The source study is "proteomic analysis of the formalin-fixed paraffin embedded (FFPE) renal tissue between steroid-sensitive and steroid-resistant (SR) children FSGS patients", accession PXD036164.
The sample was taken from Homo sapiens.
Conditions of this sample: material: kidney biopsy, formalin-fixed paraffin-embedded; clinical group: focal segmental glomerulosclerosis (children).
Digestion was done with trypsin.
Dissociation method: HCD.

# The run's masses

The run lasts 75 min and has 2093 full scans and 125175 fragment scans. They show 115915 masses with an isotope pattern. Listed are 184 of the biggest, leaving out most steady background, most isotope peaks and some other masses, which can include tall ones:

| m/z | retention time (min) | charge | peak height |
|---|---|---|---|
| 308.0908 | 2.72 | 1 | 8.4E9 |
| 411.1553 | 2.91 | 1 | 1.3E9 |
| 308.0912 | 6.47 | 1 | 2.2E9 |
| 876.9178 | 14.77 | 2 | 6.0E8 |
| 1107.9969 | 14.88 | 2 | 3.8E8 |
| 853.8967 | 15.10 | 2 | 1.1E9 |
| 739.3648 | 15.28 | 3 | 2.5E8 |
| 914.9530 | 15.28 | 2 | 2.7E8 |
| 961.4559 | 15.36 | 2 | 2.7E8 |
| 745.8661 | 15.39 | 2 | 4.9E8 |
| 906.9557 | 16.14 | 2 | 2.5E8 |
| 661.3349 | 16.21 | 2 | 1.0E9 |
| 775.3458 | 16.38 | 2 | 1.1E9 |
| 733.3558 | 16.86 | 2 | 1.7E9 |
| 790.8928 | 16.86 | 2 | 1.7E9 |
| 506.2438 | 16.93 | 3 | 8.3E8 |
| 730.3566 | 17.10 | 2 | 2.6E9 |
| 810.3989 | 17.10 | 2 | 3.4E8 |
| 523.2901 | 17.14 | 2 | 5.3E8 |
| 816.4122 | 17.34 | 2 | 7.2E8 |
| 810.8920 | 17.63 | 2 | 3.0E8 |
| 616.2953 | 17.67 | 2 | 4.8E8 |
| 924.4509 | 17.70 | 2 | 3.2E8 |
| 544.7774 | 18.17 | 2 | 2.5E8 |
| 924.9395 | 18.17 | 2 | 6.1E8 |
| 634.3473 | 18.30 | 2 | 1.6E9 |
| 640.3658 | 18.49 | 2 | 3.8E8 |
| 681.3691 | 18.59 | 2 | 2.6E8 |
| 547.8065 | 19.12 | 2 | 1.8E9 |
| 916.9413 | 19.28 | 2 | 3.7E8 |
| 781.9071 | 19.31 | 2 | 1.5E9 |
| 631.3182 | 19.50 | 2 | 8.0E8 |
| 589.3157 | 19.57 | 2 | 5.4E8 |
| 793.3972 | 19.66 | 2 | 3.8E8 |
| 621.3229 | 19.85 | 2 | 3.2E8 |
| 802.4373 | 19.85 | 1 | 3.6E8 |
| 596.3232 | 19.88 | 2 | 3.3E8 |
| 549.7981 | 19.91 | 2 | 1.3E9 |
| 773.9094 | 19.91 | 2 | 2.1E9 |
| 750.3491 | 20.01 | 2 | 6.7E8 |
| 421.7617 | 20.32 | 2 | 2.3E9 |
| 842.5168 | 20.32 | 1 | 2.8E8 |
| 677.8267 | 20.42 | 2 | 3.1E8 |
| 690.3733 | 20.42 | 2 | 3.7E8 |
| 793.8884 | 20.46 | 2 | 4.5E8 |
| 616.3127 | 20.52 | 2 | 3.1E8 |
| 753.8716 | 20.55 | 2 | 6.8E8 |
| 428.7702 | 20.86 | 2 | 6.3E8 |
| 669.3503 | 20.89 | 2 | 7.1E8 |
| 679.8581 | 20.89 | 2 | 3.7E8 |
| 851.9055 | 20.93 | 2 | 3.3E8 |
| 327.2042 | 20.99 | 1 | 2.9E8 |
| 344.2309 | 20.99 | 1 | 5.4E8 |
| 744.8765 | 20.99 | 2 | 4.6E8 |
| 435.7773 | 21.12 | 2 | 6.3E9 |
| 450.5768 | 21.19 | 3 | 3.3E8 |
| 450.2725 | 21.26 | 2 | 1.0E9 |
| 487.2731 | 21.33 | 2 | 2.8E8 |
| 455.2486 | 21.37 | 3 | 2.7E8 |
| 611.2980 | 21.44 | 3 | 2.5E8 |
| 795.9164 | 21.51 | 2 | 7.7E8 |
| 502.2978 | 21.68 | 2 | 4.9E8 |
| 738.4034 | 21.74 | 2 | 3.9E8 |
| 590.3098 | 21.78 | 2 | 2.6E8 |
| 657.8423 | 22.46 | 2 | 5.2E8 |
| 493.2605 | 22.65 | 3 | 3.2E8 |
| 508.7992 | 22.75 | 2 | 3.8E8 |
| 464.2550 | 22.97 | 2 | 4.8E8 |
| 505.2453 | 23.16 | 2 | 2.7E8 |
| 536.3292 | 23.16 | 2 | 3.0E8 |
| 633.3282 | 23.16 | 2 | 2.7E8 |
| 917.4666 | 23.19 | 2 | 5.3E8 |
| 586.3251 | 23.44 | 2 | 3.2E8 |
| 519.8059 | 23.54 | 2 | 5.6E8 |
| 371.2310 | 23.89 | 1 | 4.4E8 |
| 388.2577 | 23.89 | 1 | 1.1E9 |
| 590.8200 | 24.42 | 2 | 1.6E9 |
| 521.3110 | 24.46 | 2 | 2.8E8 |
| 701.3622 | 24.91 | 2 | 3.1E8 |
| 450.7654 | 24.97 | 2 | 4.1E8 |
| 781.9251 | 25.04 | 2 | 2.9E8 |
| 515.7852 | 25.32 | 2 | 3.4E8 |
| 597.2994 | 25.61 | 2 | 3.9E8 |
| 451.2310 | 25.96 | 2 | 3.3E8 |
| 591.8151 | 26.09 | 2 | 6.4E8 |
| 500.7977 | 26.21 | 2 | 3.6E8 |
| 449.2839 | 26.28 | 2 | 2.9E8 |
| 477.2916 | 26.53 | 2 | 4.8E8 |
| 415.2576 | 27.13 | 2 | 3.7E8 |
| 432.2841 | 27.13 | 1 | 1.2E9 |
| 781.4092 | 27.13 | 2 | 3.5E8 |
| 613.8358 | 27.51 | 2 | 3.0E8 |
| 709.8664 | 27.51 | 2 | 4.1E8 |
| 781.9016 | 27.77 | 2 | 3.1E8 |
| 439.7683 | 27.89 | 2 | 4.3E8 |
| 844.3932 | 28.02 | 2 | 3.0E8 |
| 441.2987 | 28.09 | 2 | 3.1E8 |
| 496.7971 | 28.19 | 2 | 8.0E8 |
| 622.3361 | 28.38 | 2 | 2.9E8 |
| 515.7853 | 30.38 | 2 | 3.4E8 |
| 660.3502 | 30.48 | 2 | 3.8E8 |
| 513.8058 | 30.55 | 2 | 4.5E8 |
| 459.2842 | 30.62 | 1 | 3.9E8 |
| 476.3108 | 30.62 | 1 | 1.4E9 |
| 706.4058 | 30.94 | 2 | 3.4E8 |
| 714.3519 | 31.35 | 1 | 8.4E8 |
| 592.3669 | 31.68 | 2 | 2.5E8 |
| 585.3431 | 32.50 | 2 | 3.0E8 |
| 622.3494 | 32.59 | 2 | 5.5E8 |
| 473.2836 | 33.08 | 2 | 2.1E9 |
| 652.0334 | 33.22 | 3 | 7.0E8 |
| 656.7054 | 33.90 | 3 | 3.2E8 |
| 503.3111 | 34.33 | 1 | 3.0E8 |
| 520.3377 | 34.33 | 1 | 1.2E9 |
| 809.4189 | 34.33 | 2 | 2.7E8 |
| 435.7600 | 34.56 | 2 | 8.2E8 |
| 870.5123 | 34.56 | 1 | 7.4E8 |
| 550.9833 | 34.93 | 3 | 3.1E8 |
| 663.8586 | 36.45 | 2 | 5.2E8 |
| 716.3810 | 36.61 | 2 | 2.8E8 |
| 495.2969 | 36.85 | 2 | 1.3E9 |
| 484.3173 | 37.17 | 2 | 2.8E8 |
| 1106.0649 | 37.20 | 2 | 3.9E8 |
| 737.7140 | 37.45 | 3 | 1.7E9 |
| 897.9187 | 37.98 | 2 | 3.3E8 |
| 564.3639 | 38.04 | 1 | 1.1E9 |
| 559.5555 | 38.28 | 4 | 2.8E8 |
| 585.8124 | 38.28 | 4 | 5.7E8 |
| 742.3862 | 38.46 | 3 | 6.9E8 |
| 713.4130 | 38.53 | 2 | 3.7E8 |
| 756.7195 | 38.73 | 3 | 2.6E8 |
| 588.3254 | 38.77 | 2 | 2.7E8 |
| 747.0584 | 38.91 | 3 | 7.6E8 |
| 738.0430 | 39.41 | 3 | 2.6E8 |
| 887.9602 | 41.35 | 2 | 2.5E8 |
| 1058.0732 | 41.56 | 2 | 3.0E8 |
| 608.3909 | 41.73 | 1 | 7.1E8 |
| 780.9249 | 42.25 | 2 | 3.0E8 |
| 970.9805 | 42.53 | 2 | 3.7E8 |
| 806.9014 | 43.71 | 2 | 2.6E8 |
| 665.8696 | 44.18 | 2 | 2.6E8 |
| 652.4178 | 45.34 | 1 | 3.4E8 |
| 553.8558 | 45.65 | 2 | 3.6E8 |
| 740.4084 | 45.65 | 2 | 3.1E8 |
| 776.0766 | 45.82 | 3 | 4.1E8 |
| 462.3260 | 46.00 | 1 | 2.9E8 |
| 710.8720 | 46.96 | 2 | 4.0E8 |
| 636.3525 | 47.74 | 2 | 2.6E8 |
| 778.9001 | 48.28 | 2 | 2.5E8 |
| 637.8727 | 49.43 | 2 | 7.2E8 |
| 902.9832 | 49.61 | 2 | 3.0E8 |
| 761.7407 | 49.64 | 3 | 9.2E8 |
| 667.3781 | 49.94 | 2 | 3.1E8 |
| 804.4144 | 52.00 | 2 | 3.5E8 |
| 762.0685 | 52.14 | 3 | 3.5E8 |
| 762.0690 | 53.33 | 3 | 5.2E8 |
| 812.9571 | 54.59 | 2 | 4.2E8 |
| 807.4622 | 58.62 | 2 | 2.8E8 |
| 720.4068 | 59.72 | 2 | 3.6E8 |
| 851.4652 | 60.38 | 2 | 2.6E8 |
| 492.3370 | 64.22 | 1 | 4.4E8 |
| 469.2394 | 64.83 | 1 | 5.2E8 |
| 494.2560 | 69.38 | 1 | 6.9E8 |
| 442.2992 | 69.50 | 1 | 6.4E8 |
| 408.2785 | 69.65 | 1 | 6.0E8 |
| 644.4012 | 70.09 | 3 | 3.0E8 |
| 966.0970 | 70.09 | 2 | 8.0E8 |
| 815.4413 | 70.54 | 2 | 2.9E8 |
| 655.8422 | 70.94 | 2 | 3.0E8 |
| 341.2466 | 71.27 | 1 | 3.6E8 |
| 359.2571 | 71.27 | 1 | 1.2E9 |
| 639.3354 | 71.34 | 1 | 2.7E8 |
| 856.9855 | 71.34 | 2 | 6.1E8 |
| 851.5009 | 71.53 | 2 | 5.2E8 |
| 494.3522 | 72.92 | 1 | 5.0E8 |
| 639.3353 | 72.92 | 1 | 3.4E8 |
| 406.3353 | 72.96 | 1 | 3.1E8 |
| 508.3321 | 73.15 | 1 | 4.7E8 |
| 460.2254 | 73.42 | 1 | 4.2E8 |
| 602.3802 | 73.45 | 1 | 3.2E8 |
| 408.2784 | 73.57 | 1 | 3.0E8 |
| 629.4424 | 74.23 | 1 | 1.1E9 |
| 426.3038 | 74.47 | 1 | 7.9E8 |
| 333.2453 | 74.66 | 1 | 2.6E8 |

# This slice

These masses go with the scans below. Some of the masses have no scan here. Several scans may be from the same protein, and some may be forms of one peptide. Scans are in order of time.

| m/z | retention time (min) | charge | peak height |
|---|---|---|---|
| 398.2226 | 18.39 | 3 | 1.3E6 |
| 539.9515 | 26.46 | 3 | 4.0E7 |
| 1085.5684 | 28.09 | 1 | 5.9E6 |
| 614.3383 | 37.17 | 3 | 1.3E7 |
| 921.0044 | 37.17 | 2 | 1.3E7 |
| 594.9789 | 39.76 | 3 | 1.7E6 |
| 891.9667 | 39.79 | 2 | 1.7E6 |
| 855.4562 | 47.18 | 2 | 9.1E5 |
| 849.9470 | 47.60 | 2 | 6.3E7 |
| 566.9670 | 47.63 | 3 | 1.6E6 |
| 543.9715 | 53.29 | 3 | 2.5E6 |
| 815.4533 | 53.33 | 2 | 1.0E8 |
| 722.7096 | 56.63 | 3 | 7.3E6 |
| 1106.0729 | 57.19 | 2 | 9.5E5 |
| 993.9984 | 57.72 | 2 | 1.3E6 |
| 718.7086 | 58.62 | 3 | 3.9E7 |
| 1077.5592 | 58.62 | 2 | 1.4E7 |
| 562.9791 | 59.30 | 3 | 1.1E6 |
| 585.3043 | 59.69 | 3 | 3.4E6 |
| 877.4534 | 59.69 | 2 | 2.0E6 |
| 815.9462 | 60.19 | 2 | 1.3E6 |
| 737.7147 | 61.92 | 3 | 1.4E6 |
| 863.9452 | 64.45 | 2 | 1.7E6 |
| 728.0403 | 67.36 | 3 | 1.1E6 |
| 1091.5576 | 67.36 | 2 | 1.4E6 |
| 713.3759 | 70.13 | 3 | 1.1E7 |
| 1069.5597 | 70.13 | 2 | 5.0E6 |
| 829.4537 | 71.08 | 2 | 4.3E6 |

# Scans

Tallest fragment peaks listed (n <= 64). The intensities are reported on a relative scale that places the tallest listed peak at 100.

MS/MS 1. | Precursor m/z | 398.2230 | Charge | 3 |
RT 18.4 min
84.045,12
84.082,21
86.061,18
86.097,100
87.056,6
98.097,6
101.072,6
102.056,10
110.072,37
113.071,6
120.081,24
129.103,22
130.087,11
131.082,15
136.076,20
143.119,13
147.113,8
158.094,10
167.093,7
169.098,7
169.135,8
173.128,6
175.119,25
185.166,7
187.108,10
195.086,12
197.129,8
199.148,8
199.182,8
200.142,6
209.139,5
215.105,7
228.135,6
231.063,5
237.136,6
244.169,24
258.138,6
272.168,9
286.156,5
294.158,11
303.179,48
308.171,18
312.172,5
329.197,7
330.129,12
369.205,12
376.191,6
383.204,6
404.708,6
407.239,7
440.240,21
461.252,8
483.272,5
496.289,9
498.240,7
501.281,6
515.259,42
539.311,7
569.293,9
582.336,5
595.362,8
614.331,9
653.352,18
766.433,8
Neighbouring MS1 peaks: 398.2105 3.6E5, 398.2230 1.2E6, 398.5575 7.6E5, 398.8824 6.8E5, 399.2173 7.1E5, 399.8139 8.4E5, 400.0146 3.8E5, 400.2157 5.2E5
Peak labels:
m/z 84.045: Q-NH3 immonium
m/z 86.097: L/I immonium
m/z 101.072: Q immonium
m/z 110.072: H immonium
m/z 131.082: a1
m/z 158.094: y1-NH3
m/z 167.093: internal GH-CO
m/z 169.135: internal VP-CO
m/z 175.119: y1
m/z 195.086: internal GH
m/z 197.129: internal VP
m/z 209.139: internal HV-CO
m/z 237.136: internal HV
m/z 244.169: a2
m/z 286.156: y2-NH3
m/z 294.158: internal GHV
m/z 303.179: y2
m/z 308.171: internal IGH
m/z 404.708: y7++
m/z 407.239: internal IGHV
m/z 461.252: y8++
m/z 515.259: y4
m/z 614.331: y5
Shortlist:
* [Carbamidomethyl]-TLIGHVPDQR, low
* TLIGH[Carbamidomethyl]VPDQR, very low
From: Phosphoenolpyruvate carboxykinase [GTP], mitochondrial (PCK2, Q16822), if the peptide is right

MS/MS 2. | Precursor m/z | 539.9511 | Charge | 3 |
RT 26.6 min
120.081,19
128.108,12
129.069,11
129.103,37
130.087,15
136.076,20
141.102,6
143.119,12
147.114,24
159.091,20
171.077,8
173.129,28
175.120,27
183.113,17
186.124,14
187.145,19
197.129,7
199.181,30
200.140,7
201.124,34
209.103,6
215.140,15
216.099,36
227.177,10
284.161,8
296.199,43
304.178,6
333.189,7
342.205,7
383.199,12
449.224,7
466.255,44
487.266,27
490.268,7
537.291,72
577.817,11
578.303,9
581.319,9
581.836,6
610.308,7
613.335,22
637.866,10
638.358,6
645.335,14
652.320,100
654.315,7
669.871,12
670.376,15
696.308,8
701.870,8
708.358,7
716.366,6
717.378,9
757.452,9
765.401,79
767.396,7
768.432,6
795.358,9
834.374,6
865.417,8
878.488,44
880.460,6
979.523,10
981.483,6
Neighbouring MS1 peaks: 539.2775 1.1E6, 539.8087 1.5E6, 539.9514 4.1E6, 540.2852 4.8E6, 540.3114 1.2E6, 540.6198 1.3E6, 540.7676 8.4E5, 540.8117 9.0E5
Peak labels:
m/z 129.103: y1-H2O
m/z 130.087: y1-NH3
m/z 147.114: y1
m/z 159.091: W immonium
m/z 216.099: b2
m/z 333.189: y2
m/z 383.199: b4-NH3
m/z 487.266: y4
m/z 645.335: y11++
m/z 669.871: y12-CH4SO++
m/z 670.376: y12-CH4SO++ M+1
m/z 701.870: y12++
m/z 768.432: y7
Shortlist:
* TNLAM[Oxidation]M[Oxidation]RPALPGWK, fairly high
From: Phosphoenolpyruvate carboxykinase [GTP], mitochondrial (PCK2, Q16822)

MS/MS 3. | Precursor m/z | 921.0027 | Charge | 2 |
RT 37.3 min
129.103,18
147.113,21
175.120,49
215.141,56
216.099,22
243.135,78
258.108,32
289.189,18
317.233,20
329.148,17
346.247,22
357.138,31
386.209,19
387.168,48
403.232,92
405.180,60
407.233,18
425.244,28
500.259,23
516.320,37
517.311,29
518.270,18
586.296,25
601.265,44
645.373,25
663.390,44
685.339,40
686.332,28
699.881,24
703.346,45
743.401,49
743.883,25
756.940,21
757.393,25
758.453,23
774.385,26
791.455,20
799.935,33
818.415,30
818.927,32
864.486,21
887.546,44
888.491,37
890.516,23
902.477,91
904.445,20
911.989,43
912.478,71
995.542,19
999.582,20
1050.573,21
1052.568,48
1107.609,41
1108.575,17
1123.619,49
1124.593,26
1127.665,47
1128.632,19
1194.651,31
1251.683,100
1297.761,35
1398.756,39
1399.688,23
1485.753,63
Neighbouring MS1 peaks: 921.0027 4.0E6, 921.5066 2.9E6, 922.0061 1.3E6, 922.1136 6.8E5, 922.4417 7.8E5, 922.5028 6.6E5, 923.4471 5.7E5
Peak labels:
m/z 129.103: y1-H2O
m/z 147.113: y1
m/z 215.141: a2
m/z 243.135: b2
m/z 346.247: y3
m/z 425.244: b4-H2O
m/z 699.881: y14++
m/z 743.401: y15++
m/z 799.935: y16++
m/z 887.546: y9
m/z 911.989: precursor-H2O++
m/z 912.478: precursor-NH3++
m/z 1107.609: y11
m/z 1194.651: y12
m/z 1251.683: y13
m/z 1398.756: y14
m/z 1485.753: y15
Shortlist:
* EIISFGSGYGGNSLLGK[Methyl]K, fairly high
From: Phosphoenolpyruvate carboxykinase [GTP], mitochondrial (PCK2, Q16822) (or a close relative)

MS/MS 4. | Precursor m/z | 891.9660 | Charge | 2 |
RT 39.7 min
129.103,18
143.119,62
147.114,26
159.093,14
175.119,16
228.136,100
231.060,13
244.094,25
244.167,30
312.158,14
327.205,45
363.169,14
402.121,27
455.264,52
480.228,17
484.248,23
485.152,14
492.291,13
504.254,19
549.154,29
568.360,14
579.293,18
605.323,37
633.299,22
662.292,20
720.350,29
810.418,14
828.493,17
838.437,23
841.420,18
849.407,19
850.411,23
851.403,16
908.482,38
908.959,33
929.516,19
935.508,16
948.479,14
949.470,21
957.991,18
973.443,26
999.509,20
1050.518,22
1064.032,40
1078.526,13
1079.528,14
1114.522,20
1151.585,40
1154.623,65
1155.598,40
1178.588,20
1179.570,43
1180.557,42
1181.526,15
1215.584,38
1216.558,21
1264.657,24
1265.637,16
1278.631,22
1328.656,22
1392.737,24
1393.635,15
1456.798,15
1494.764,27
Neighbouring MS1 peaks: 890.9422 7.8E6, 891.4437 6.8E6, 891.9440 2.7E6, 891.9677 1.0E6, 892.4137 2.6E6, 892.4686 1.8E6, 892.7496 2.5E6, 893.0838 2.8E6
Peak labels:
m/z 143.119: a1
m/z 175.119: y1
m/z 228.136: b2
m/z 327.205: b3
m/z 455.264: b4
m/z 480.228: y4
m/z 568.360: b5
m/z 579.293: y5
m/z 720.350: y13-NH3++
m/z 841.420: y7
m/z 999.509: y9
m/z 1114.522: y10
m/z 1215.584: y11
m/z 1264.657: y12-CH4SO
m/z 1328.656: y12
Shortlist:
* [Carbamidomethyl]-IGVQLTDSAYVVASM[Oxidation]R, medium
From: Phosphoenolpyruvate carboxykinase [GTP], mitochondrial (PCK2, Q16822), if the peptide is right

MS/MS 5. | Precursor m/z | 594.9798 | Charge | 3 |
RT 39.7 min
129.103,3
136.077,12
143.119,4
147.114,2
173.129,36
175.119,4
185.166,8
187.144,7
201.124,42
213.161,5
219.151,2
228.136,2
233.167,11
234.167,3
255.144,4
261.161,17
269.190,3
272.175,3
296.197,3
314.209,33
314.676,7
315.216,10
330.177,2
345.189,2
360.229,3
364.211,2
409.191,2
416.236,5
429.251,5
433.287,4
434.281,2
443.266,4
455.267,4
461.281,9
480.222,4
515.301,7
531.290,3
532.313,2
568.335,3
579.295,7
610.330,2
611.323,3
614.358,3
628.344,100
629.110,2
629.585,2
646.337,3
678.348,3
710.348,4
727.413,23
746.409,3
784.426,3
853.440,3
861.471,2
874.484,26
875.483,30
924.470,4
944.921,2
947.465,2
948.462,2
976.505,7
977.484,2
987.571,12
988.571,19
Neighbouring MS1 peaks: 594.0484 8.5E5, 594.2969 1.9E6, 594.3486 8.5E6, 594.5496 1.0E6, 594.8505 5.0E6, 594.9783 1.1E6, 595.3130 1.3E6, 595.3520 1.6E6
Peak labels:
m/z 136.077: Y immonium
m/z 143.119: a1
m/z 175.119: y1
m/z 228.136: b2
m/z 345.189: y3-CH4SO
m/z 409.191: y3
m/z 455.267: b4
m/z 480.222: y4
m/z 568.335: b5
m/z 579.295: y5
m/z 678.348: y6
m/z 784.426: b7
m/z 853.440: b8-H2O
m/z 924.470: b9-H2O
Shortlist:
* [Carbamidomethyl]-IGVQLTDSAYVVASM[Oxidation]R, low
From: Phosphoenolpyruvate carboxykinase [GTP], mitochondrial (PCK2, Q16822), if the peptide is right

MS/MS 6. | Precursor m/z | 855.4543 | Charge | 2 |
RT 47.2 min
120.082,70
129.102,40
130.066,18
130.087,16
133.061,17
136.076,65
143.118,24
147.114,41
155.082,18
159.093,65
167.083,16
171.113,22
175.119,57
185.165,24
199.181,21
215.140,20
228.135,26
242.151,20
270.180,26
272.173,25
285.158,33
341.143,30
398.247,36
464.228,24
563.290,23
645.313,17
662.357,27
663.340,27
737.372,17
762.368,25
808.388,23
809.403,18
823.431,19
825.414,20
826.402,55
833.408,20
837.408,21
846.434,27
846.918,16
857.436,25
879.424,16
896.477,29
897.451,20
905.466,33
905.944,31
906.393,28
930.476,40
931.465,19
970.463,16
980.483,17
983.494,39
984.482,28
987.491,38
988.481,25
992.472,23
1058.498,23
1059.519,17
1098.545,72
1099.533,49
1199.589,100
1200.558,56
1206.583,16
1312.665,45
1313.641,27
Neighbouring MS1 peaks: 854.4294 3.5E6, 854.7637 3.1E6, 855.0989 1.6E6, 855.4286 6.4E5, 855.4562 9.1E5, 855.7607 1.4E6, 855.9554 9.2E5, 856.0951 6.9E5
Peak labels:
m/z 136.076: Y immonium
m/z 143.118: a2
m/z 171.113: b2
m/z 175.119: y1
m/z 270.180: b3
m/z 285.158: internal GVQ
m/z 398.247: b4
m/z 464.228: y4
m/z 563.290: y5
m/z 662.357: y6
m/z 808.388: y7-NH3
m/z 825.414: y7
m/z 846.434: precursor-H2O++
m/z 846.918: precursor-NH3++
m/z 879.424: y8-NH3
m/z 896.477: y8
m/z 983.494: y9
m/z 1098.545: y10
m/z 1199.589: y11
m/z 1312.665: y12
Shortlist:
* IGVQLTDSAYVVASMR, high
From: Phosphoenolpyruvate carboxykinase [GTP], mitochondrial (PCK2, Q16822)

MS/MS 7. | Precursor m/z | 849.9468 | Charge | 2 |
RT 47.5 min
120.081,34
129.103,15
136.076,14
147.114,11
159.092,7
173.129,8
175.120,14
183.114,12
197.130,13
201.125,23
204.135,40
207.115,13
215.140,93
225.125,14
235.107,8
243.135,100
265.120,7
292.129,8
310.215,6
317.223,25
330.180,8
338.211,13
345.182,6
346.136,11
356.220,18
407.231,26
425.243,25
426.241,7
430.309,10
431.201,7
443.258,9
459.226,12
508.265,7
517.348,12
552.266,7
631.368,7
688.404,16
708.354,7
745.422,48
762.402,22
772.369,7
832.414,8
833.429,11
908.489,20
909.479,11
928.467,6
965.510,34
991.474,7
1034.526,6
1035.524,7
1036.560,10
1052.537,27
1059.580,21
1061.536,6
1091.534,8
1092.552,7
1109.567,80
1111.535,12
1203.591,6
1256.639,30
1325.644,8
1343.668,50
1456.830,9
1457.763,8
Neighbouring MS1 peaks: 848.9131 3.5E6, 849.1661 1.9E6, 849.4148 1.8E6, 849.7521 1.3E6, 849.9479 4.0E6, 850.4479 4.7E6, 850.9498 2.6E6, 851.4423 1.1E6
Against scan 3, this peptide measures about 142.11 Da lighter. The peaks in common include that scan's b2 and y1. Moved by the same mass: that scan's y3 to 204.135 (y2 here), y9 to 745.422 (y8 here), y11 to 965.510 (y10 here), y12 to 1052.537 (y11 here), y13 to 1109.567 (y12 here).
Peak labels:
m/z 120.081: F immonium
m/z 129.103: y1-H2O
m/z 136.076: Y immonium
m/z 147.114: y1
m/z 173.129: internal IS-CO
m/z 183.114: internal IS-H2O
m/z 201.125: internal IS
m/z 204.135: y2
m/z 207.115: internal SF-CO
m/z 215.140: a2
m/z 225.125: b2-H2O
m/z 235.107: internal SF
m/z 243.135: b2
m/z 292.129: internal SFG
m/z 317.223: y3
m/z 338.211: b3-H2O
m/z 356.220: b3
m/z 425.243: b4-H2O
m/z 430.309: y4
m/z 443.258: b4
m/z 688.404: y7
m/z 745.422: y8
m/z 908.489: y9
m/z 965.510: y10
m/z 1034.526: y11-H2O
m/z 1035.524: y11-NH3
m/z 1052.537: y11
m/z 1092.552: y12-NH3
m/z 1109.567: y12
m/z 1256.639: y13
m/z 1325.644: y14-H2O
m/z 1343.668: y14
Shortlist:
* EIISFGSGYGGNSLLGK, high
From: Phosphoenolpyruvate carboxykinase [GTP], mitochondrial (PCK2, Q16822) (or a close relative)

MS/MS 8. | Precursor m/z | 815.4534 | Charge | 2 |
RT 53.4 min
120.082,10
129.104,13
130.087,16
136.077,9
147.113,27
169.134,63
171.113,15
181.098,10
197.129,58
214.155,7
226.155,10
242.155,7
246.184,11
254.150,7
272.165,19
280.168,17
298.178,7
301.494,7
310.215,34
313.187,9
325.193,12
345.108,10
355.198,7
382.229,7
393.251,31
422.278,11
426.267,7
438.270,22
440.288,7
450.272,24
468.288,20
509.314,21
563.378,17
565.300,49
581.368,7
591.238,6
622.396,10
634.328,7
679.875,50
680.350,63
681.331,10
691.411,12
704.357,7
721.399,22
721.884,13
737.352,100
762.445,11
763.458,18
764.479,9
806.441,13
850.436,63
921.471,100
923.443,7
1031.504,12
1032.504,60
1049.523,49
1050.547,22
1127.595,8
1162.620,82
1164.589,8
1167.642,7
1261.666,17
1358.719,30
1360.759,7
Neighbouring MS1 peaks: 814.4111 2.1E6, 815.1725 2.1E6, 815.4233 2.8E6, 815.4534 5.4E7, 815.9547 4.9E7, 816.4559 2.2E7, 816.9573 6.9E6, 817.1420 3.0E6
Peak labels:
m/z 120.082: F immonium
m/z 129.104: y1-H2O
m/z 130.087: y1-NH3
m/z 147.113: y1
m/z 169.134: internal PV-CO
m/z 171.113: b2
m/z 197.129: internal PV
m/z 246.184: y2
m/z 254.150: b3-H2O
m/z 272.165: b3
m/z 280.168: internal TPV-H2O
m/z 298.178: internal TPV
m/z 310.215: internal PVL
m/z 313.187: internal LQA
m/z 345.108: internal GDGD
m/z 355.198: internal GTPV
m/z 393.251: y3
m/z 438.270: internal PVLQ
m/z 440.288: a5
m/z 450.272: b5-H2O
m/z 468.288: b5
m/z 509.314: internal PVLQA
m/z 565.300: y5
m/z 581.368: b6
m/z 622.396: internal PVLQAL
m/z 679.875: y13++
m/z 691.411: b7-H2O
m/z 721.399: y14-H2O++
m/z 721.884: y14-NH3++
m/z 737.352: y7
m/z 762.445: b8-H2O
m/z 806.441: precursor-H2O++
m/z 850.436: y8
m/z 921.471: y9
m/z 1031.504: y10-H2O
m/z 1032.504: y10-NH3
m/z 1049.523: y10
m/z 1162.620: y11
m/z 1261.666: y12
m/z 1358.719: y13
Shortlist:
* LGTPVLQALGDGDFVK, high
From: Phosphoenolpyruvate carboxykinase [GTP], mitochondrial (PCK2, Q16822)

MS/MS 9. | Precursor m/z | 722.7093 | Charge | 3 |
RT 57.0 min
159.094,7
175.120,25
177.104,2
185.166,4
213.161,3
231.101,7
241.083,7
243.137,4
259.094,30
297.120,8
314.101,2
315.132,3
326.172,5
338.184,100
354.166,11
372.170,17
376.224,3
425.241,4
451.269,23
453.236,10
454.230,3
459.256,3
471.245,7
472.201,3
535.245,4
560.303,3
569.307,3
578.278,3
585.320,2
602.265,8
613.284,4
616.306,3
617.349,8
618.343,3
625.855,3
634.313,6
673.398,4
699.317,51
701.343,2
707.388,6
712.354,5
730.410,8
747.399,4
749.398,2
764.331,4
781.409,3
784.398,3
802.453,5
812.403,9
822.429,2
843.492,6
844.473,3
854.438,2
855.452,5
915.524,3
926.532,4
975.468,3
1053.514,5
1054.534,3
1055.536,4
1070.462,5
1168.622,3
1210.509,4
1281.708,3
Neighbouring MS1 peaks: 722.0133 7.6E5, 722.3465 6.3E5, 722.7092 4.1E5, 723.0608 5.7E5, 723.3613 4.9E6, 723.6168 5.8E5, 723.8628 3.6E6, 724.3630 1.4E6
Peak labels:
m/z 159.094: W immonium
m/z 459.256: y5
m/z 560.303: y6
m/z 730.410: y8
m/z 843.492: y9
m/z 1210.509: b10
Shortlist:
* [Formyl]-DEGWLAEHMLILGITSPAGK, low
From: Phosphoenolpyruvate carboxykinase [GTP], mitochondrial (PCK2, Q16822), if the peptide is right

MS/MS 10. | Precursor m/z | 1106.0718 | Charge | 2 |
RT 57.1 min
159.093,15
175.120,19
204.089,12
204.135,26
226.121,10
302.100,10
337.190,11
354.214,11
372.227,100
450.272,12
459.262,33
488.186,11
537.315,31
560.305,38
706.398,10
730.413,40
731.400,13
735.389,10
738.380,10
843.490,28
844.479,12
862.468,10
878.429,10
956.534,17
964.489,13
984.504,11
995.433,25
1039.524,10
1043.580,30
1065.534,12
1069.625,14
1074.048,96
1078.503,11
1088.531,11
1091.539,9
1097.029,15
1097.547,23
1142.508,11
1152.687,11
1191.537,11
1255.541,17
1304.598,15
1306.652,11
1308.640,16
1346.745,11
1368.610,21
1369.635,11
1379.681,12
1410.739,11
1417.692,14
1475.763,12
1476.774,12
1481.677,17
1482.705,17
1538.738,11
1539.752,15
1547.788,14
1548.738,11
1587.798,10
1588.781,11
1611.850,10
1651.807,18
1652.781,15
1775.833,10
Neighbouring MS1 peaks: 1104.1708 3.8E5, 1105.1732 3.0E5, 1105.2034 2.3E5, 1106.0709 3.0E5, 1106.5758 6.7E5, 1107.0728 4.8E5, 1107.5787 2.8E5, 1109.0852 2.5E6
Peak labels:
m/z 159.093: W immonium
m/z 204.135: y2
m/z 226.121: internal PAG
m/z 302.100: b3
m/z 354.214: y4-H2O
m/z 372.227: y4
m/z 459.262: y5
m/z 488.186: b4
m/z 560.305: y6
m/z 730.413: y8
m/z 843.490: y9
m/z 862.468: y16++
m/z 995.433: b8
m/z 1039.524: y19-H2O++
m/z 1097.547: precursor-NH3++
m/z 1255.541: b10
m/z 1368.610: b11
m/z 1538.738: b13
m/z 1539.752: b13 M+1
m/z 1651.807: b14
Shortlist:
* DEGWLAEH[Carbamidomethyl]M[Oxidation]LILGITSPAGK, medium
* DEGWLAE[Carbamidomethyl]HM[Oxidation]LILGITSPAGK, very low
From: Phosphoenolpyruvate carboxykinase [GTP], mitochondrial (PCK2, Q16822), if the peptide is right

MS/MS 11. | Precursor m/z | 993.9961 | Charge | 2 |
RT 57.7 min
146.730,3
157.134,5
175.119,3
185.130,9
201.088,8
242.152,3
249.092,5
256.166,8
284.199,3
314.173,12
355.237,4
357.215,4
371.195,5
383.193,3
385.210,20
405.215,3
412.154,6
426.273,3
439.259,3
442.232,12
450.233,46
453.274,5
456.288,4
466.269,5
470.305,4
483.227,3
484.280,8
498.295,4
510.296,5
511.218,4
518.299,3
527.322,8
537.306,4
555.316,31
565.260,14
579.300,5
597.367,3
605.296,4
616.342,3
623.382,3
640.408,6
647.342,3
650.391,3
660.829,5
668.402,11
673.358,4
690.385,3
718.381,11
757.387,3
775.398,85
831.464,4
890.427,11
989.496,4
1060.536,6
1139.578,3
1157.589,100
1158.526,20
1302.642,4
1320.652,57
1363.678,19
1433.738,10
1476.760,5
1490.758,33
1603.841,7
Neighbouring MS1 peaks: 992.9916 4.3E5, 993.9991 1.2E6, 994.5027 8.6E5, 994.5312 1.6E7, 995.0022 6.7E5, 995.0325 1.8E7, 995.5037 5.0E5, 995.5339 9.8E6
Peak labels:
m/z 175.119: y1
m/z 249.092: b2
m/z 412.154: b3
m/z 483.227: a4
m/z 511.218: b4
m/z 616.342: y6
m/z 1363.678: y13
m/z 1476.760: y14
Shortlist:
* TM[Oxidation]YVLPFSM[Dioxidation]GPVGSPLSR, low
From: Phosphoenolpyruvate carboxykinase [GTP], mitochondrial (PCK2, Q16822), if the peptide is right

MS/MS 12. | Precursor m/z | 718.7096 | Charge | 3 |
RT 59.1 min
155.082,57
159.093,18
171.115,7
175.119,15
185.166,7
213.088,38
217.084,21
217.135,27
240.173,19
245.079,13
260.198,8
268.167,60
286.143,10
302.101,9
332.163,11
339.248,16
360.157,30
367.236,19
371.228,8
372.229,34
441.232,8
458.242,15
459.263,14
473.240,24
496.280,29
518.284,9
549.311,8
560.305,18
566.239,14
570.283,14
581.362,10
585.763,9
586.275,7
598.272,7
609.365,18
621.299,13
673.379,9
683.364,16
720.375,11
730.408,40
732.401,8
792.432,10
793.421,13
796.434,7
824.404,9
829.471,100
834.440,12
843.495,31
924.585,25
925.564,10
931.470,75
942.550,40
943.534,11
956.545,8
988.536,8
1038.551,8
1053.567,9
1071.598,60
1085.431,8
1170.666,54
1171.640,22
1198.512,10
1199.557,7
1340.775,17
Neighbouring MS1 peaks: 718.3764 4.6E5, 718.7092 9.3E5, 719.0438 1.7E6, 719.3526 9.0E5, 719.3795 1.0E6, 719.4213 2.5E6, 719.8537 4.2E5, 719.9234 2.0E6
Peak labels:
m/z 159.093: W immonium
m/z 217.084: a2
m/z 245.079: b2
m/z 302.101: b3
m/z 372.229: y4
m/z 459.263: y5
m/z 560.305: y6
m/z 673.379: y7
m/z 730.408: y8
m/z 843.495: y9
m/z 931.470: b17-H2O++
m/z 1085.431: b9
m/z 1198.512: b10
Shortlist:
* DEGWLAEHM[Oxidation]LILGITSPAGK, high
From: Phosphoenolpyruvate carboxykinase [GTP], mitochondrial (PCK2, Q16822)

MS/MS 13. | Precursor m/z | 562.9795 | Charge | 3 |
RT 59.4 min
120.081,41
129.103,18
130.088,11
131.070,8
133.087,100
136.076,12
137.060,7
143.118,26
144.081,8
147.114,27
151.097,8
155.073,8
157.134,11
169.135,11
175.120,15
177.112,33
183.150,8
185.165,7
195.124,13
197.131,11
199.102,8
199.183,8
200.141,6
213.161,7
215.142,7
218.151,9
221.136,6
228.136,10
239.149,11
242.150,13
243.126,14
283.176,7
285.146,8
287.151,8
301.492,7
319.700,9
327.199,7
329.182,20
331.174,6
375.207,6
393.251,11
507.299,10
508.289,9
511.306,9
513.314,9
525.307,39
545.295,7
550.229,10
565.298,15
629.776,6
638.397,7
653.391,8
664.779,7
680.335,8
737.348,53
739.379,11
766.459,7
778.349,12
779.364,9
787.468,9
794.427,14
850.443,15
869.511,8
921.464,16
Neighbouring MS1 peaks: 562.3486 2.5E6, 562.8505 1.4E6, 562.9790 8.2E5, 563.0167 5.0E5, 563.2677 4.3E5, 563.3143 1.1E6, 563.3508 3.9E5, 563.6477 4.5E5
Compared with scan 8, the neutral mass is about 57.02 Da heavier. Recurring here: scan 8's y1, y3, y5, y7, y8 and y9. Moved by the same mass: scan 8's b2 to 228.136, b3 to 329.182, b5 to 525.307, b6 to 638.397.
Peak labels:
m/z 120.081: F immonium
m/z 129.103: y1-H2O
m/z 130.088: y1-NH3
m/z 143.118: a1
m/z 147.114: y1
m/z 197.131: y3++
m/z 200.141: a2
m/z 228.136: b2
m/z 242.150: internal ALG
m/z 329.182: b3
m/z 393.251: y3
m/z 507.299: b5-H2O
m/z 508.289: y4
m/z 525.307: b5
m/z 565.298: y5
m/z 638.397: b6
m/z 680.335: y6
m/z 737.348: y7
m/z 766.459: b7
m/z 850.443: y8
m/z 921.464: y9
Shortlist:
* [Carbamidomethyl]-LGTPVLQALGDGDFVK, medium
From: Phosphoenolpyruvate carboxykinase [GTP], mitochondrial (PCK2, Q16822), if the peptide is right

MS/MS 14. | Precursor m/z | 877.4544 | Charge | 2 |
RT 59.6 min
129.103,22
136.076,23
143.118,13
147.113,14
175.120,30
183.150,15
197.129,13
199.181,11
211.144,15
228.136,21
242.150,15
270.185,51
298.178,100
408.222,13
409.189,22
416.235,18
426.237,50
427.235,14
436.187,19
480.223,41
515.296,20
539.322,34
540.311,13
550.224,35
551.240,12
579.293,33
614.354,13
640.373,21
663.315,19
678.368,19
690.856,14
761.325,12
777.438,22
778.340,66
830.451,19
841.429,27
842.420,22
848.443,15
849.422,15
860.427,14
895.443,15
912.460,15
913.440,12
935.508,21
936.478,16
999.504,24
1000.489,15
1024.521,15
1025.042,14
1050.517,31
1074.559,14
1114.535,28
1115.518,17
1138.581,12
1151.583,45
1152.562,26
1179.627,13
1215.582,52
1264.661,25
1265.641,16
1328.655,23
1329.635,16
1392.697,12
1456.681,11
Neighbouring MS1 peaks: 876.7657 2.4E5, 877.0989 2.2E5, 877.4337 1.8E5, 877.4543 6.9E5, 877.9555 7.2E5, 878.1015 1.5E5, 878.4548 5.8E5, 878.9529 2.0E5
Peak labels:
m/z 136.076: Y immonium
m/z 175.120: y1
m/z 228.136: internal VQ
m/z 242.150: internal QL
m/z 270.185: a3
m/z 298.178: b3
m/z 408.222: b4-H2O
m/z 409.189: y3
m/z 426.237: b4
m/z 480.223: y4
m/z 515.296: y5-CH4SO
m/z 539.322: b5
m/z 579.293: y5
m/z 640.373: b6
m/z 678.368: y6
m/z 841.429: y7
m/z 842.420: b8
m/z 895.443: b9-H2O
m/z 912.460: y8
m/z 999.504: y9
m/z 1114.535: y10
m/z 1151.583: y11-CH4SO
m/z 1215.582: y11
m/z 1264.661: y12-CH4SO
m/z 1328.655: y12
m/z 1456.681: y13
Shortlist:
* [Formyl]-IGVQLTDSAYVVASM[Oxidation]R, fairly high
From: Phosphoenolpyruvate carboxykinase [GTP], mitochondrial (PCK2, Q16822)

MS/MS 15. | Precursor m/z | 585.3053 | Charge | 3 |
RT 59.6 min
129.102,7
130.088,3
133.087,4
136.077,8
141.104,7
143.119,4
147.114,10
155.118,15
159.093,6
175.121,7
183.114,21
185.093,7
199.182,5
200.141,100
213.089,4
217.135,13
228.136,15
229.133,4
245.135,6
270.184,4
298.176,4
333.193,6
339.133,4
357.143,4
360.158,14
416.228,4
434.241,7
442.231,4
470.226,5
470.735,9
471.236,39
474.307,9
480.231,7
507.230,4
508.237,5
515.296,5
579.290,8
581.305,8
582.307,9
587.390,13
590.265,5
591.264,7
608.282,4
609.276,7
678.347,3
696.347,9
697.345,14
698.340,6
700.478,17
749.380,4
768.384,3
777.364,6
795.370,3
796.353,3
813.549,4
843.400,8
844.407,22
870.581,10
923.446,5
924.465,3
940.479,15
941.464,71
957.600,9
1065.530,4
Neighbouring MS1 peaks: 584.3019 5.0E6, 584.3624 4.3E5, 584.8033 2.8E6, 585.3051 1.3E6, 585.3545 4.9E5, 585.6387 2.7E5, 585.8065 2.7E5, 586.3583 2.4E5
Peak labels:
m/z 136.077: Y immonium
m/z 175.121: y1
m/z 270.184: a3
m/z 298.176: b3
m/z 480.231: y4
m/z 515.296: y5-CH4SO
m/z 579.290: y5
m/z 608.282: y11++
m/z 678.347: y6
Shortlist:
* [Formyl]-IGVQLTDSAYVVASM[Oxidation]R, very low
From: Phosphoenolpyruvate carboxykinase [GTP], mitochondrial (PCK2, Q16822), if the peptide is right

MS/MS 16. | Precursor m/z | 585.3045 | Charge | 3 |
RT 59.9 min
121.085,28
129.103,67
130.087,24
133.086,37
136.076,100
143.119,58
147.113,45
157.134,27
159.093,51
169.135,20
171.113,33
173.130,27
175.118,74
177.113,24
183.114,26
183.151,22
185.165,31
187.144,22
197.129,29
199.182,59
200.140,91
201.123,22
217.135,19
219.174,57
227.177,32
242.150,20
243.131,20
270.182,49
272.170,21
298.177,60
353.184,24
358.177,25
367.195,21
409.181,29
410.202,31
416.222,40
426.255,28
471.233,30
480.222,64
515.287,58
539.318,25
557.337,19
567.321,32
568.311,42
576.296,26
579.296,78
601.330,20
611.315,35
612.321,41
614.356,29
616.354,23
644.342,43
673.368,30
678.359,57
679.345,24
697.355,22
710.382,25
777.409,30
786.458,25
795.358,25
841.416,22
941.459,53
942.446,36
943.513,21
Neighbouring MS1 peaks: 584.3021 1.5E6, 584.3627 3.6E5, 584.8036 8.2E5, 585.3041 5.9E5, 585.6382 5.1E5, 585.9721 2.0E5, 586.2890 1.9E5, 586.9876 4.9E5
The same neutral mass as scan 14, at another charge and at about the same time. Recurring here: that scan's b3, b5, y1, y3, y4, y5, y6 and y7.
Peak labels:
m/z 136.076: Y immonium
m/z 171.113: a2
m/z 175.118: y1
m/z 270.182: a3
m/z 298.177: b3
m/z 409.181: y3
m/z 416.222: y4-CH4SO
m/z 480.222: y4
m/z 539.318: b5
m/z 579.296: y5
m/z 614.356: y6-CH4SO
m/z 678.359: y6
m/z 841.416: y7
Shortlist:
* [Formyl]-IGVQLTDSAYVVASM[Oxidation]R, low
From: Phosphoenolpyruvate carboxykinase [GTP], mitochondrial (PCK2, Q16822), if the peptide is right

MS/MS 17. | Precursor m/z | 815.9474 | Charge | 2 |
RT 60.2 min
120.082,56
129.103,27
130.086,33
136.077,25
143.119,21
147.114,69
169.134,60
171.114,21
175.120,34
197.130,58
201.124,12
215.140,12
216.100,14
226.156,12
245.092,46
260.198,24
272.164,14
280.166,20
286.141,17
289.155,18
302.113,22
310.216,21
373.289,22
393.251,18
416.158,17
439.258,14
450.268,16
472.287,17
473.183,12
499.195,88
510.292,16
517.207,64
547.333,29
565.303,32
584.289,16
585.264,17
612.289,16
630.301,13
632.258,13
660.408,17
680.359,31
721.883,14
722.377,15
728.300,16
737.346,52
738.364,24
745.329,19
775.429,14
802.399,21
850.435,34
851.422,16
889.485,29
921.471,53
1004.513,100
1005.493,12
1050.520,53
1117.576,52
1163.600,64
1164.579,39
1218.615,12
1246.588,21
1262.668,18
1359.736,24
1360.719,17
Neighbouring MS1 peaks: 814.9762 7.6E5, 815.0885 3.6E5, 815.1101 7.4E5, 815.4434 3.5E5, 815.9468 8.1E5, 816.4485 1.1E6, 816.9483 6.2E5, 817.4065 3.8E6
Compared with scan 8, this peptide measures about 0.99 Da heavier. The peaks in common include that scan's b2, b3, y1, y3, y5, y7, y8 and y9. Shifted by that mass, divided by the ion's charge: that scan's y10 to 1050.520, y11 to 1163.600, y12 to 1262.668, y13++ to 680.359.
Peak labels:
m/z 120.082: F immonium
m/z 129.103: y1-H2O
m/z 130.086: y1-NH3
m/z 143.119: a2
m/z 147.114: y1
m/z 171.114: b2
m/z 272.164: b3
m/z 286.141: internal LGD
m/z 310.216: internal PVL
m/z 393.251: y3
m/z 439.258: internal PVLQ[Deamidated]
m/z 510.292: internal PVLQ[Deamidated]A
m/z 565.303: y5
m/z 680.359: y13++
m/z 721.883: y14-H2O++
m/z 722.377: y14-NH3++
m/z 737.346: y7
m/z 850.435: y8
m/z 921.471: y9
m/z 1050.520: y10
m/z 1163.600: y11
m/z 1262.668: y12
Shortlist:
* LGTPVLQ[Deamidated]ALGDGDFVK, high
From: Phosphoenolpyruvate carboxykinase [GTP], mitochondrial (PCK2, Q16822)

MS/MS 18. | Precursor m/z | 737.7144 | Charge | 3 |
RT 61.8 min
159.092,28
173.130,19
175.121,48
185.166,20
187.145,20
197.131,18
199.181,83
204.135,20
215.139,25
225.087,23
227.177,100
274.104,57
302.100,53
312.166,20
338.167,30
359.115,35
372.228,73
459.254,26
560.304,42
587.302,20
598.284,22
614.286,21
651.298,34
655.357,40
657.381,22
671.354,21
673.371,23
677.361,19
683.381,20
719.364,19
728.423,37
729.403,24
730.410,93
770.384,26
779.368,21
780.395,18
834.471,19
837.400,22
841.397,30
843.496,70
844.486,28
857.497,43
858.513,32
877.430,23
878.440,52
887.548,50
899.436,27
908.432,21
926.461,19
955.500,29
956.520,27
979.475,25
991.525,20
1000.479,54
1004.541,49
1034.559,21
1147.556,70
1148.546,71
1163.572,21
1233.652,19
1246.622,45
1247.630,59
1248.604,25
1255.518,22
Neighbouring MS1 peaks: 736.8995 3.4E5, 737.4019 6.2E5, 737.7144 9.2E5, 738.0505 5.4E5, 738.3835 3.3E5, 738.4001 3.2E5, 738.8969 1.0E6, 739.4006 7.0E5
Peak labels:
m/z 159.092: W immonium
m/z 204.135: y2
m/z 274.104: a2
m/z 302.100: b2
m/z 359.115: b3
m/z 372.228: y4
m/z 459.254: y5
m/z 560.304: y6
m/z 730.410: y8
m/z 843.496: y9
m/z 955.500: y18++
m/z 1255.518: b10
Shortlist:
* [Carbamidomethyl]-DEGWLAEHM[Oxidation]LILGITSPAGK, very low
* DE[Carbamidomethyl]GWLAEHM[Oxidation]LILGITSPAGK, very low
From: Phosphoenolpyruvate carboxykinase [GTP], mitochondrial (PCK2, Q16822), if the peptide is right

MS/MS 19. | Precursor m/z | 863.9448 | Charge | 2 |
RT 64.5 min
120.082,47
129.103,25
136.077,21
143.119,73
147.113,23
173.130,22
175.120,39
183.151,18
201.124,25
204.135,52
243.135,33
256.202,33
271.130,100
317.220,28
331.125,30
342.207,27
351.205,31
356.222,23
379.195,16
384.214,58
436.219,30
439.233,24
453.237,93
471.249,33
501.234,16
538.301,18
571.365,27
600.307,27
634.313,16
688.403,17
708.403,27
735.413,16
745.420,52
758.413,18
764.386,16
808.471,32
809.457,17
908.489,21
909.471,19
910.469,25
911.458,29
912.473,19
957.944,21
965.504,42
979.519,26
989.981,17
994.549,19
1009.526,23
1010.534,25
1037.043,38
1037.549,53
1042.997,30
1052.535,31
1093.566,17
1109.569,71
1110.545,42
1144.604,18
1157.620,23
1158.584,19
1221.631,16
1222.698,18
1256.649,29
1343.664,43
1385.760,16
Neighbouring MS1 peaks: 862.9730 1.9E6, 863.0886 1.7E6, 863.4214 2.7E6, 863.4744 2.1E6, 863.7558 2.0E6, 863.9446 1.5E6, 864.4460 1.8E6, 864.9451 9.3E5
Compared with scan 7, this peptide measures about 28.00 Da heavier. Recurring here: that scan's y7, y8, y9, y10, y11, y12, y13 and y14. Shifted by that mass: scan 7's b2 to 271.130, b3 to 384.214, b4 to 471.249.
Peak labels:
m/z 120.082: F immonium
m/z 129.103: y1-H2O
m/z 136.077: Y immonium
m/z 147.113: y1
m/z 173.130: internal IS-CO
m/z 201.124: internal IS
m/z 204.135: y2
m/z 243.135: a2
m/z 271.130: b2
m/z 317.220: y3
m/z 356.222: a3
m/z 384.214: b3
m/z 453.237: b4-H2O
m/z 471.249: b4
m/z 600.307: b5-H2O
m/z 688.403: y7
m/z 745.420: y8
m/z 908.489: y9
m/z 965.504: y10
m/z 1052.535: y11
m/z 1109.569: y12
m/z 1256.649: y13
m/z 1343.664: y14
Shortlist:
* [Formyl]-EIISFGSGYGGNSLLGK, fairly high
From: Phosphoenolpyruvate carboxykinase [GTP], mitochondrial (PCK2, Q16822) (or a close relative)

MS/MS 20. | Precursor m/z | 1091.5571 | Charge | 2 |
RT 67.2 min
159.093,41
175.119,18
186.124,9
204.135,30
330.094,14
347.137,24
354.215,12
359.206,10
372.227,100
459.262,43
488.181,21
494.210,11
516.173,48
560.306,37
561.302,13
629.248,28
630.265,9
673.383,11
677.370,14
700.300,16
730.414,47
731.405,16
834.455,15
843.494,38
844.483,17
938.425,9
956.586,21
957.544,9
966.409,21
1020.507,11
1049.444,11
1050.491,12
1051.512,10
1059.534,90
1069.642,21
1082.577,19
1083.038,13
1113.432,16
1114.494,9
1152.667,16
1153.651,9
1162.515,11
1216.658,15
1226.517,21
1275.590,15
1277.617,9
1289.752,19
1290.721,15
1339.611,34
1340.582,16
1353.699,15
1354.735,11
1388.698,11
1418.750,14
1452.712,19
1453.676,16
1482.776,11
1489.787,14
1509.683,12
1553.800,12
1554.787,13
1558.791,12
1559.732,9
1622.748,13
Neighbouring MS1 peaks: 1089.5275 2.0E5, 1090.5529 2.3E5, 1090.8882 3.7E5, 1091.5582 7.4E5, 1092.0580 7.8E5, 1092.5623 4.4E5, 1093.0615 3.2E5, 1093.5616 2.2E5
Relative to scan 12, this peptide measures about 27.99 Da heavier. The peaks in common include scan 12's y4, y5, y6, y7, y8 and y9. Shifted by that mass: scan 12's b3 to 330.094, b9 to 1113.432, b10 to 1226.517.
Peak labels:
m/z 159.093: W immonium
m/z 186.124: y2-H2O
m/z 204.135: y2
m/z 330.094: b3
m/z 354.215: y4-H2O
m/z 372.227: y4
m/z 459.262: y5
m/z 488.181: a4
m/z 516.173: b4
m/z 560.306: y6
m/z 629.248: b5
m/z 673.383: y7
m/z 677.370: y13++
m/z 700.300: b6
m/z 730.414: y8
m/z 843.494: y9
m/z 956.586: y10
m/z 966.409: b8
m/z 1069.642: y11
m/z 1083.038: precursor-NH3++
m/z 1113.432: b9
m/z 1162.515: b10-CH4SO
m/z 1226.517: b10
m/z 1339.611: b11
m/z 1482.776: y14
m/z 1509.683: b13
m/z 1558.791: b14-CH4SO
Shortlist:
* [Formyl]-DEGWLAEHM[Oxidation]LILGITSPAGK, fairly high
From: Phosphoenolpyruvate carboxykinase [GTP], mitochondrial (PCK2, Q16822)

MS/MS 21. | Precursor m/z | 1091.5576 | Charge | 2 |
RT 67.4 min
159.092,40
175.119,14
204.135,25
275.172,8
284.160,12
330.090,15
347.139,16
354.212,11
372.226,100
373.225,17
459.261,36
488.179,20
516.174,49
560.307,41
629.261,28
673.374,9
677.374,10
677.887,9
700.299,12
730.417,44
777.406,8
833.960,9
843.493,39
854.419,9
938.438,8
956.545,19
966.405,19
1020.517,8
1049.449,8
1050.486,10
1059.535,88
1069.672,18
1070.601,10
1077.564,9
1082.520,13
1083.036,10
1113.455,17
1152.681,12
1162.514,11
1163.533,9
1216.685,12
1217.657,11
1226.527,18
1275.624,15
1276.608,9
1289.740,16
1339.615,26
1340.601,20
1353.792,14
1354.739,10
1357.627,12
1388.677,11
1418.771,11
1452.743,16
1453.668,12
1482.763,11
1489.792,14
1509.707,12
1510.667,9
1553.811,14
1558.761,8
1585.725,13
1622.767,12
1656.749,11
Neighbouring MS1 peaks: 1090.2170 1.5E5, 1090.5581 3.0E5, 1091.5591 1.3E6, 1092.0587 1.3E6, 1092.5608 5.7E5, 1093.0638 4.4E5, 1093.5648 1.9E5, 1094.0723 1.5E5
The same precursor as scan 20 and at about the same time. The peaks in common include scan 20's b13, y2, y4, y5, y6, y8, y9 and y13++.
Peak labels:
m/z 159.092: W immonium
m/z 204.135: y2
m/z 275.172: y3
m/z 330.090: b3
m/z 354.212: y4-H2O
m/z 372.226: y4
m/z 459.261: y5
m/z 488.179: a4
m/z 516.174: b4
m/z 560.307: y6
m/z 629.261: b5
m/z 677.374: y13++
m/z 700.299: b6
m/z 730.417: y8
m/z 777.406: y15++
m/z 833.960: y16++
m/z 843.493: y9
m/z 966.405: b8
m/z 1069.672: y11
m/z 1082.520: precursor-H2O++
m/z 1083.036: precursor-NH3++
m/z 1162.514: b10-CH4SO
m/z 1216.685: y12
m/z 1226.527: b10
m/z 1339.615: b11
m/z 1509.707: b13
m/z 1553.811: y15
m/z 1622.767: b14
Shortlist:
* [Formyl]-DEGWLAEHM[Oxidation]LILGITSPAGK, fairly high
From: Phosphoenolpyruvate carboxykinase [GTP], mitochondrial (PCK2, Q16822)

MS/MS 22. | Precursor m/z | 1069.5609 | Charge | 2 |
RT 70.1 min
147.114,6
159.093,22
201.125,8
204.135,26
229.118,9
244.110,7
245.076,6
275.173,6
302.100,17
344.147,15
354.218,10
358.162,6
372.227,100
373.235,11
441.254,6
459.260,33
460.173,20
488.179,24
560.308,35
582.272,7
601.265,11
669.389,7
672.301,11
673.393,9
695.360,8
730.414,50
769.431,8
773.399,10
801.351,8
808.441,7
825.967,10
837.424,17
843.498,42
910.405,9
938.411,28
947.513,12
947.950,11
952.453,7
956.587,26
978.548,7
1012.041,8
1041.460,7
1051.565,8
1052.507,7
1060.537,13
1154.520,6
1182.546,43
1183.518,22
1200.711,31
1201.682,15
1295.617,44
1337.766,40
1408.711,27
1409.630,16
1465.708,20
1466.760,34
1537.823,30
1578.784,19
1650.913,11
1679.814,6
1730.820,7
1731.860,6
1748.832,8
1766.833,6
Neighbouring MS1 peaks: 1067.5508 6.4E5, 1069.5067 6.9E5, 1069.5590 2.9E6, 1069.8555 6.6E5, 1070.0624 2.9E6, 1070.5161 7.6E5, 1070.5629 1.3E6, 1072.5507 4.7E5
Compared with scan 12, the neutral mass is about 16.00 Da lighter. Recurring here: scan 12's b2, b3, y4, y5, y6, y7, y8 and y9.
Peak labels:
m/z 147.114: y1
m/z 159.093: W immonium
m/z 204.135: y2
m/z 244.110: internal GW
m/z 245.076: b2
m/z 275.173: y3
m/z 302.100: b3
m/z 354.218: y4-H2O
m/z 372.227: y4
m/z 441.254: y5-H2O
m/z 459.260: y5
m/z 488.179: b4
m/z 560.308: y6
m/z 601.265: b5
m/z 669.389: y13++
m/z 672.301: b6
m/z 673.393: y7
m/z 730.414: y8
m/z 769.431: y15++
m/z 801.351: b7
m/z 825.967: y16++
m/z 843.498: y9
m/z 910.405: a8
m/z 938.411: b8
m/z 947.513: y18++
m/z 956.587: y10
m/z 1012.041: y19++
m/z 1060.537: precursor-H2O++
m/z 1182.546: b10
m/z 1200.711: y12
m/z 1295.617: b11
m/z 1337.766: y13
m/z 1408.711: b12
m/z 1465.708: b13
m/z 1578.784: b14
m/z 1650.913: y16
Shortlist:
* DEGWLAEHMLILGITSPAGK, high
From: Phosphoenolpyruvate carboxykinase [GTP], mitochondrial (PCK2, Q16822)

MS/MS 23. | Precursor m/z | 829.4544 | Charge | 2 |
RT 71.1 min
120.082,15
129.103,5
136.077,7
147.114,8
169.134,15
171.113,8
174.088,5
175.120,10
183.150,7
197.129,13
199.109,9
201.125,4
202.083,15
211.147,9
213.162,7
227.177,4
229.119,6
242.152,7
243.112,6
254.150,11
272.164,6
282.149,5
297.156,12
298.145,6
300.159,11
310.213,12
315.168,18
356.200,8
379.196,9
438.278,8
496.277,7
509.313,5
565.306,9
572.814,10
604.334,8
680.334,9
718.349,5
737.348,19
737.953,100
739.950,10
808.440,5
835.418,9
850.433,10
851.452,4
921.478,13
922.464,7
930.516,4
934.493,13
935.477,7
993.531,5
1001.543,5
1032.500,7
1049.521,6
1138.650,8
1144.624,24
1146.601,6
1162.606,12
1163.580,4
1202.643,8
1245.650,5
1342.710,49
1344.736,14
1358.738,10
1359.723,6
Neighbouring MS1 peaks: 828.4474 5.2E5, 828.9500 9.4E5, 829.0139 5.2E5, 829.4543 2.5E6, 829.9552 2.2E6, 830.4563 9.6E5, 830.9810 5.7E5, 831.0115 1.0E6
Against scan 8, this peptide measures about 28.00 Da heavier. Recurring here: that scan's y1, y5, y7, y8, y9, y10, y11 and y13. Shifted by that mass: that scan's b2 to 199.109, b3 to 300.159.
Peak labels:
m/z 120.082: F immonium
m/z 129.103: y1-H2O
m/z 147.114: y1
m/z 171.113: a2
m/z 199.109: b2
m/z 242.152: internal ALG
m/z 272.164: a3
m/z 282.149: b3-H2O
m/z 300.159: b3
m/z 310.213: internal PVL
m/z 379.196: b4-H2O
m/z 496.277: b5
m/z 509.313: internal PVLQA
m/z 565.306: y5
m/z 572.814: y11-H2O++
m/z 680.334: y6
m/z 737.348: y7
m/z 808.440: b8
m/z 850.433: y8
m/z 921.478: y9
m/z 1032.500: y10-NH3
m/z 1049.521: y10
m/z 1162.606: y11
m/z 1358.738: y13
Shortlist:
* [Formyl]-LGTPVLQALGDGDFVK, fairly high
From: Phosphoenolpyruvate carboxykinase [GTP], mitochondrial (PCK2, Q16822)

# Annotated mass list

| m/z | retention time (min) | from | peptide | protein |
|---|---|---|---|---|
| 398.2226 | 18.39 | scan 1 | [Carbamidomethyl]-TLIGHVPDQR (only a guess) | PCK2, if the peptide is right |
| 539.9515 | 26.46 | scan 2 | TNLAM[Oxidation]M[Oxidation]RPALPGWK | PCK2 |
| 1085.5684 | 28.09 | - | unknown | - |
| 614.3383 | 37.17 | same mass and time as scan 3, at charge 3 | EIISFGSGYGGNSLLGK[Methyl]K | PCK2 (or a close relative) |
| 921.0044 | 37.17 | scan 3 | EIISFGSGYGGNSLLGK[Methyl]K | PCK2 (or a close relative) |
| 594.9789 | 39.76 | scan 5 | [Carbamidomethyl]-IGVQLTDSAYVVASM[Oxidation]R (only a guess) | PCK2, if the peptide is right |
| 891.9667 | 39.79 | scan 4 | [Carbamidomethyl]-IGVQLTDSAYVVASM[Oxidation]R (uncertain) | PCK2, if the peptide is right |
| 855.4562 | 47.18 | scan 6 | IGVQLTDSAYVVASMR | PCK2 |
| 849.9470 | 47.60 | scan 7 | EIISFGSGYGGNSLLGK | PCK2 (or a close relative) |
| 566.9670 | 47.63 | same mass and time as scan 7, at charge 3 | EIISFGSGYGGNSLLGK | PCK2 (or a close relative) |
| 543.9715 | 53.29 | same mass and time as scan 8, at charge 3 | LGTPVLQALGDGDFVK | PCK2 |
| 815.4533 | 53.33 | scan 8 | LGTPVLQALGDGDFVK | PCK2 |
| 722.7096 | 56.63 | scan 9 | [Formyl]-DEGWLAEHMLILGITSPAGK (only a guess) | PCK2, if the peptide is right |
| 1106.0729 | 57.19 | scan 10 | DEGWLAEH[Carbamidomethyl]M[Oxidation]LILGITSPAGK (uncertain) | PCK2, if the peptide is right |
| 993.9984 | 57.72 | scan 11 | TM[Oxidation]YVLPFSM[Dioxidation]GPVGSPLSR (only a guess) | PCK2, if the peptide is right |
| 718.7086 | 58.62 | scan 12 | DEGWLAEHM[Oxidation]LILGITSPAGK | PCK2 |
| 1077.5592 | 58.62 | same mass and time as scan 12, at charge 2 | DEGWLAEHM[Oxidation]LILGITSPAGK | PCK2 |
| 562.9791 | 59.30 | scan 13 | [Carbamidomethyl]-LGTPVLQALGDGDFVK (uncertain) | PCK2, if the peptide is right |
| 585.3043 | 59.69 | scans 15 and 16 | [Formyl]-IGVQLTDSAYVVASM[Oxidation]R (uncertain) | PCK2, if the peptide is right |
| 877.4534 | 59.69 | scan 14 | [Formyl]-IGVQLTDSAYVVASM[Oxidation]R | PCK2 |
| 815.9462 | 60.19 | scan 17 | LGTPVLQ[Deamidated]ALGDGDFVK | PCK2 |
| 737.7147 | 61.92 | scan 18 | [Carbamidomethyl]-DEGWLAEHM[Oxidation]LILGITSPAGK (only a guess) | PCK2, if the peptide is right |
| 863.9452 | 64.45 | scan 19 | [Formyl]-EIISFGSGYGGNSLLGK | PCK2 (or a close relative) |
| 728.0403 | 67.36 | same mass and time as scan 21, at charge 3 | [Formyl]-DEGWLAEHM[Oxidation]LILGITSPAGK | PCK2 |
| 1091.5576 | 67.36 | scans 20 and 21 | [Formyl]-DEGWLAEHM[Oxidation]LILGITSPAGK | PCK2 |
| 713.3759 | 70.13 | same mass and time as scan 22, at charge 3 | DEGWLAEHMLILGITSPAGK | PCK2 |
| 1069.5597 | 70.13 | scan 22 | DEGWLAEHMLILGITSPAGK | PCK2 |
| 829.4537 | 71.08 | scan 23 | [Formyl]-LGTPVLQALGDGDFVK | PCK2 |

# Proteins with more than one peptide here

- Scans 2, 3, 6, 7, 8, 12, 14, 17, 19, 20, 21, 22 and 23: 6 peptides of Phosphoenolpyruvate carboxykinase [GTP], mitochondrial (PCK2, Q16822). These scans cover residues 174-189, 194-209, 245-262, 275-294 and 309-322 of its 640 residues. 2 of the peptides could also come from a close relative. Scans 1, 4, 5, 9, 10, 11, 13, 15, 16 and 18 may belong here too.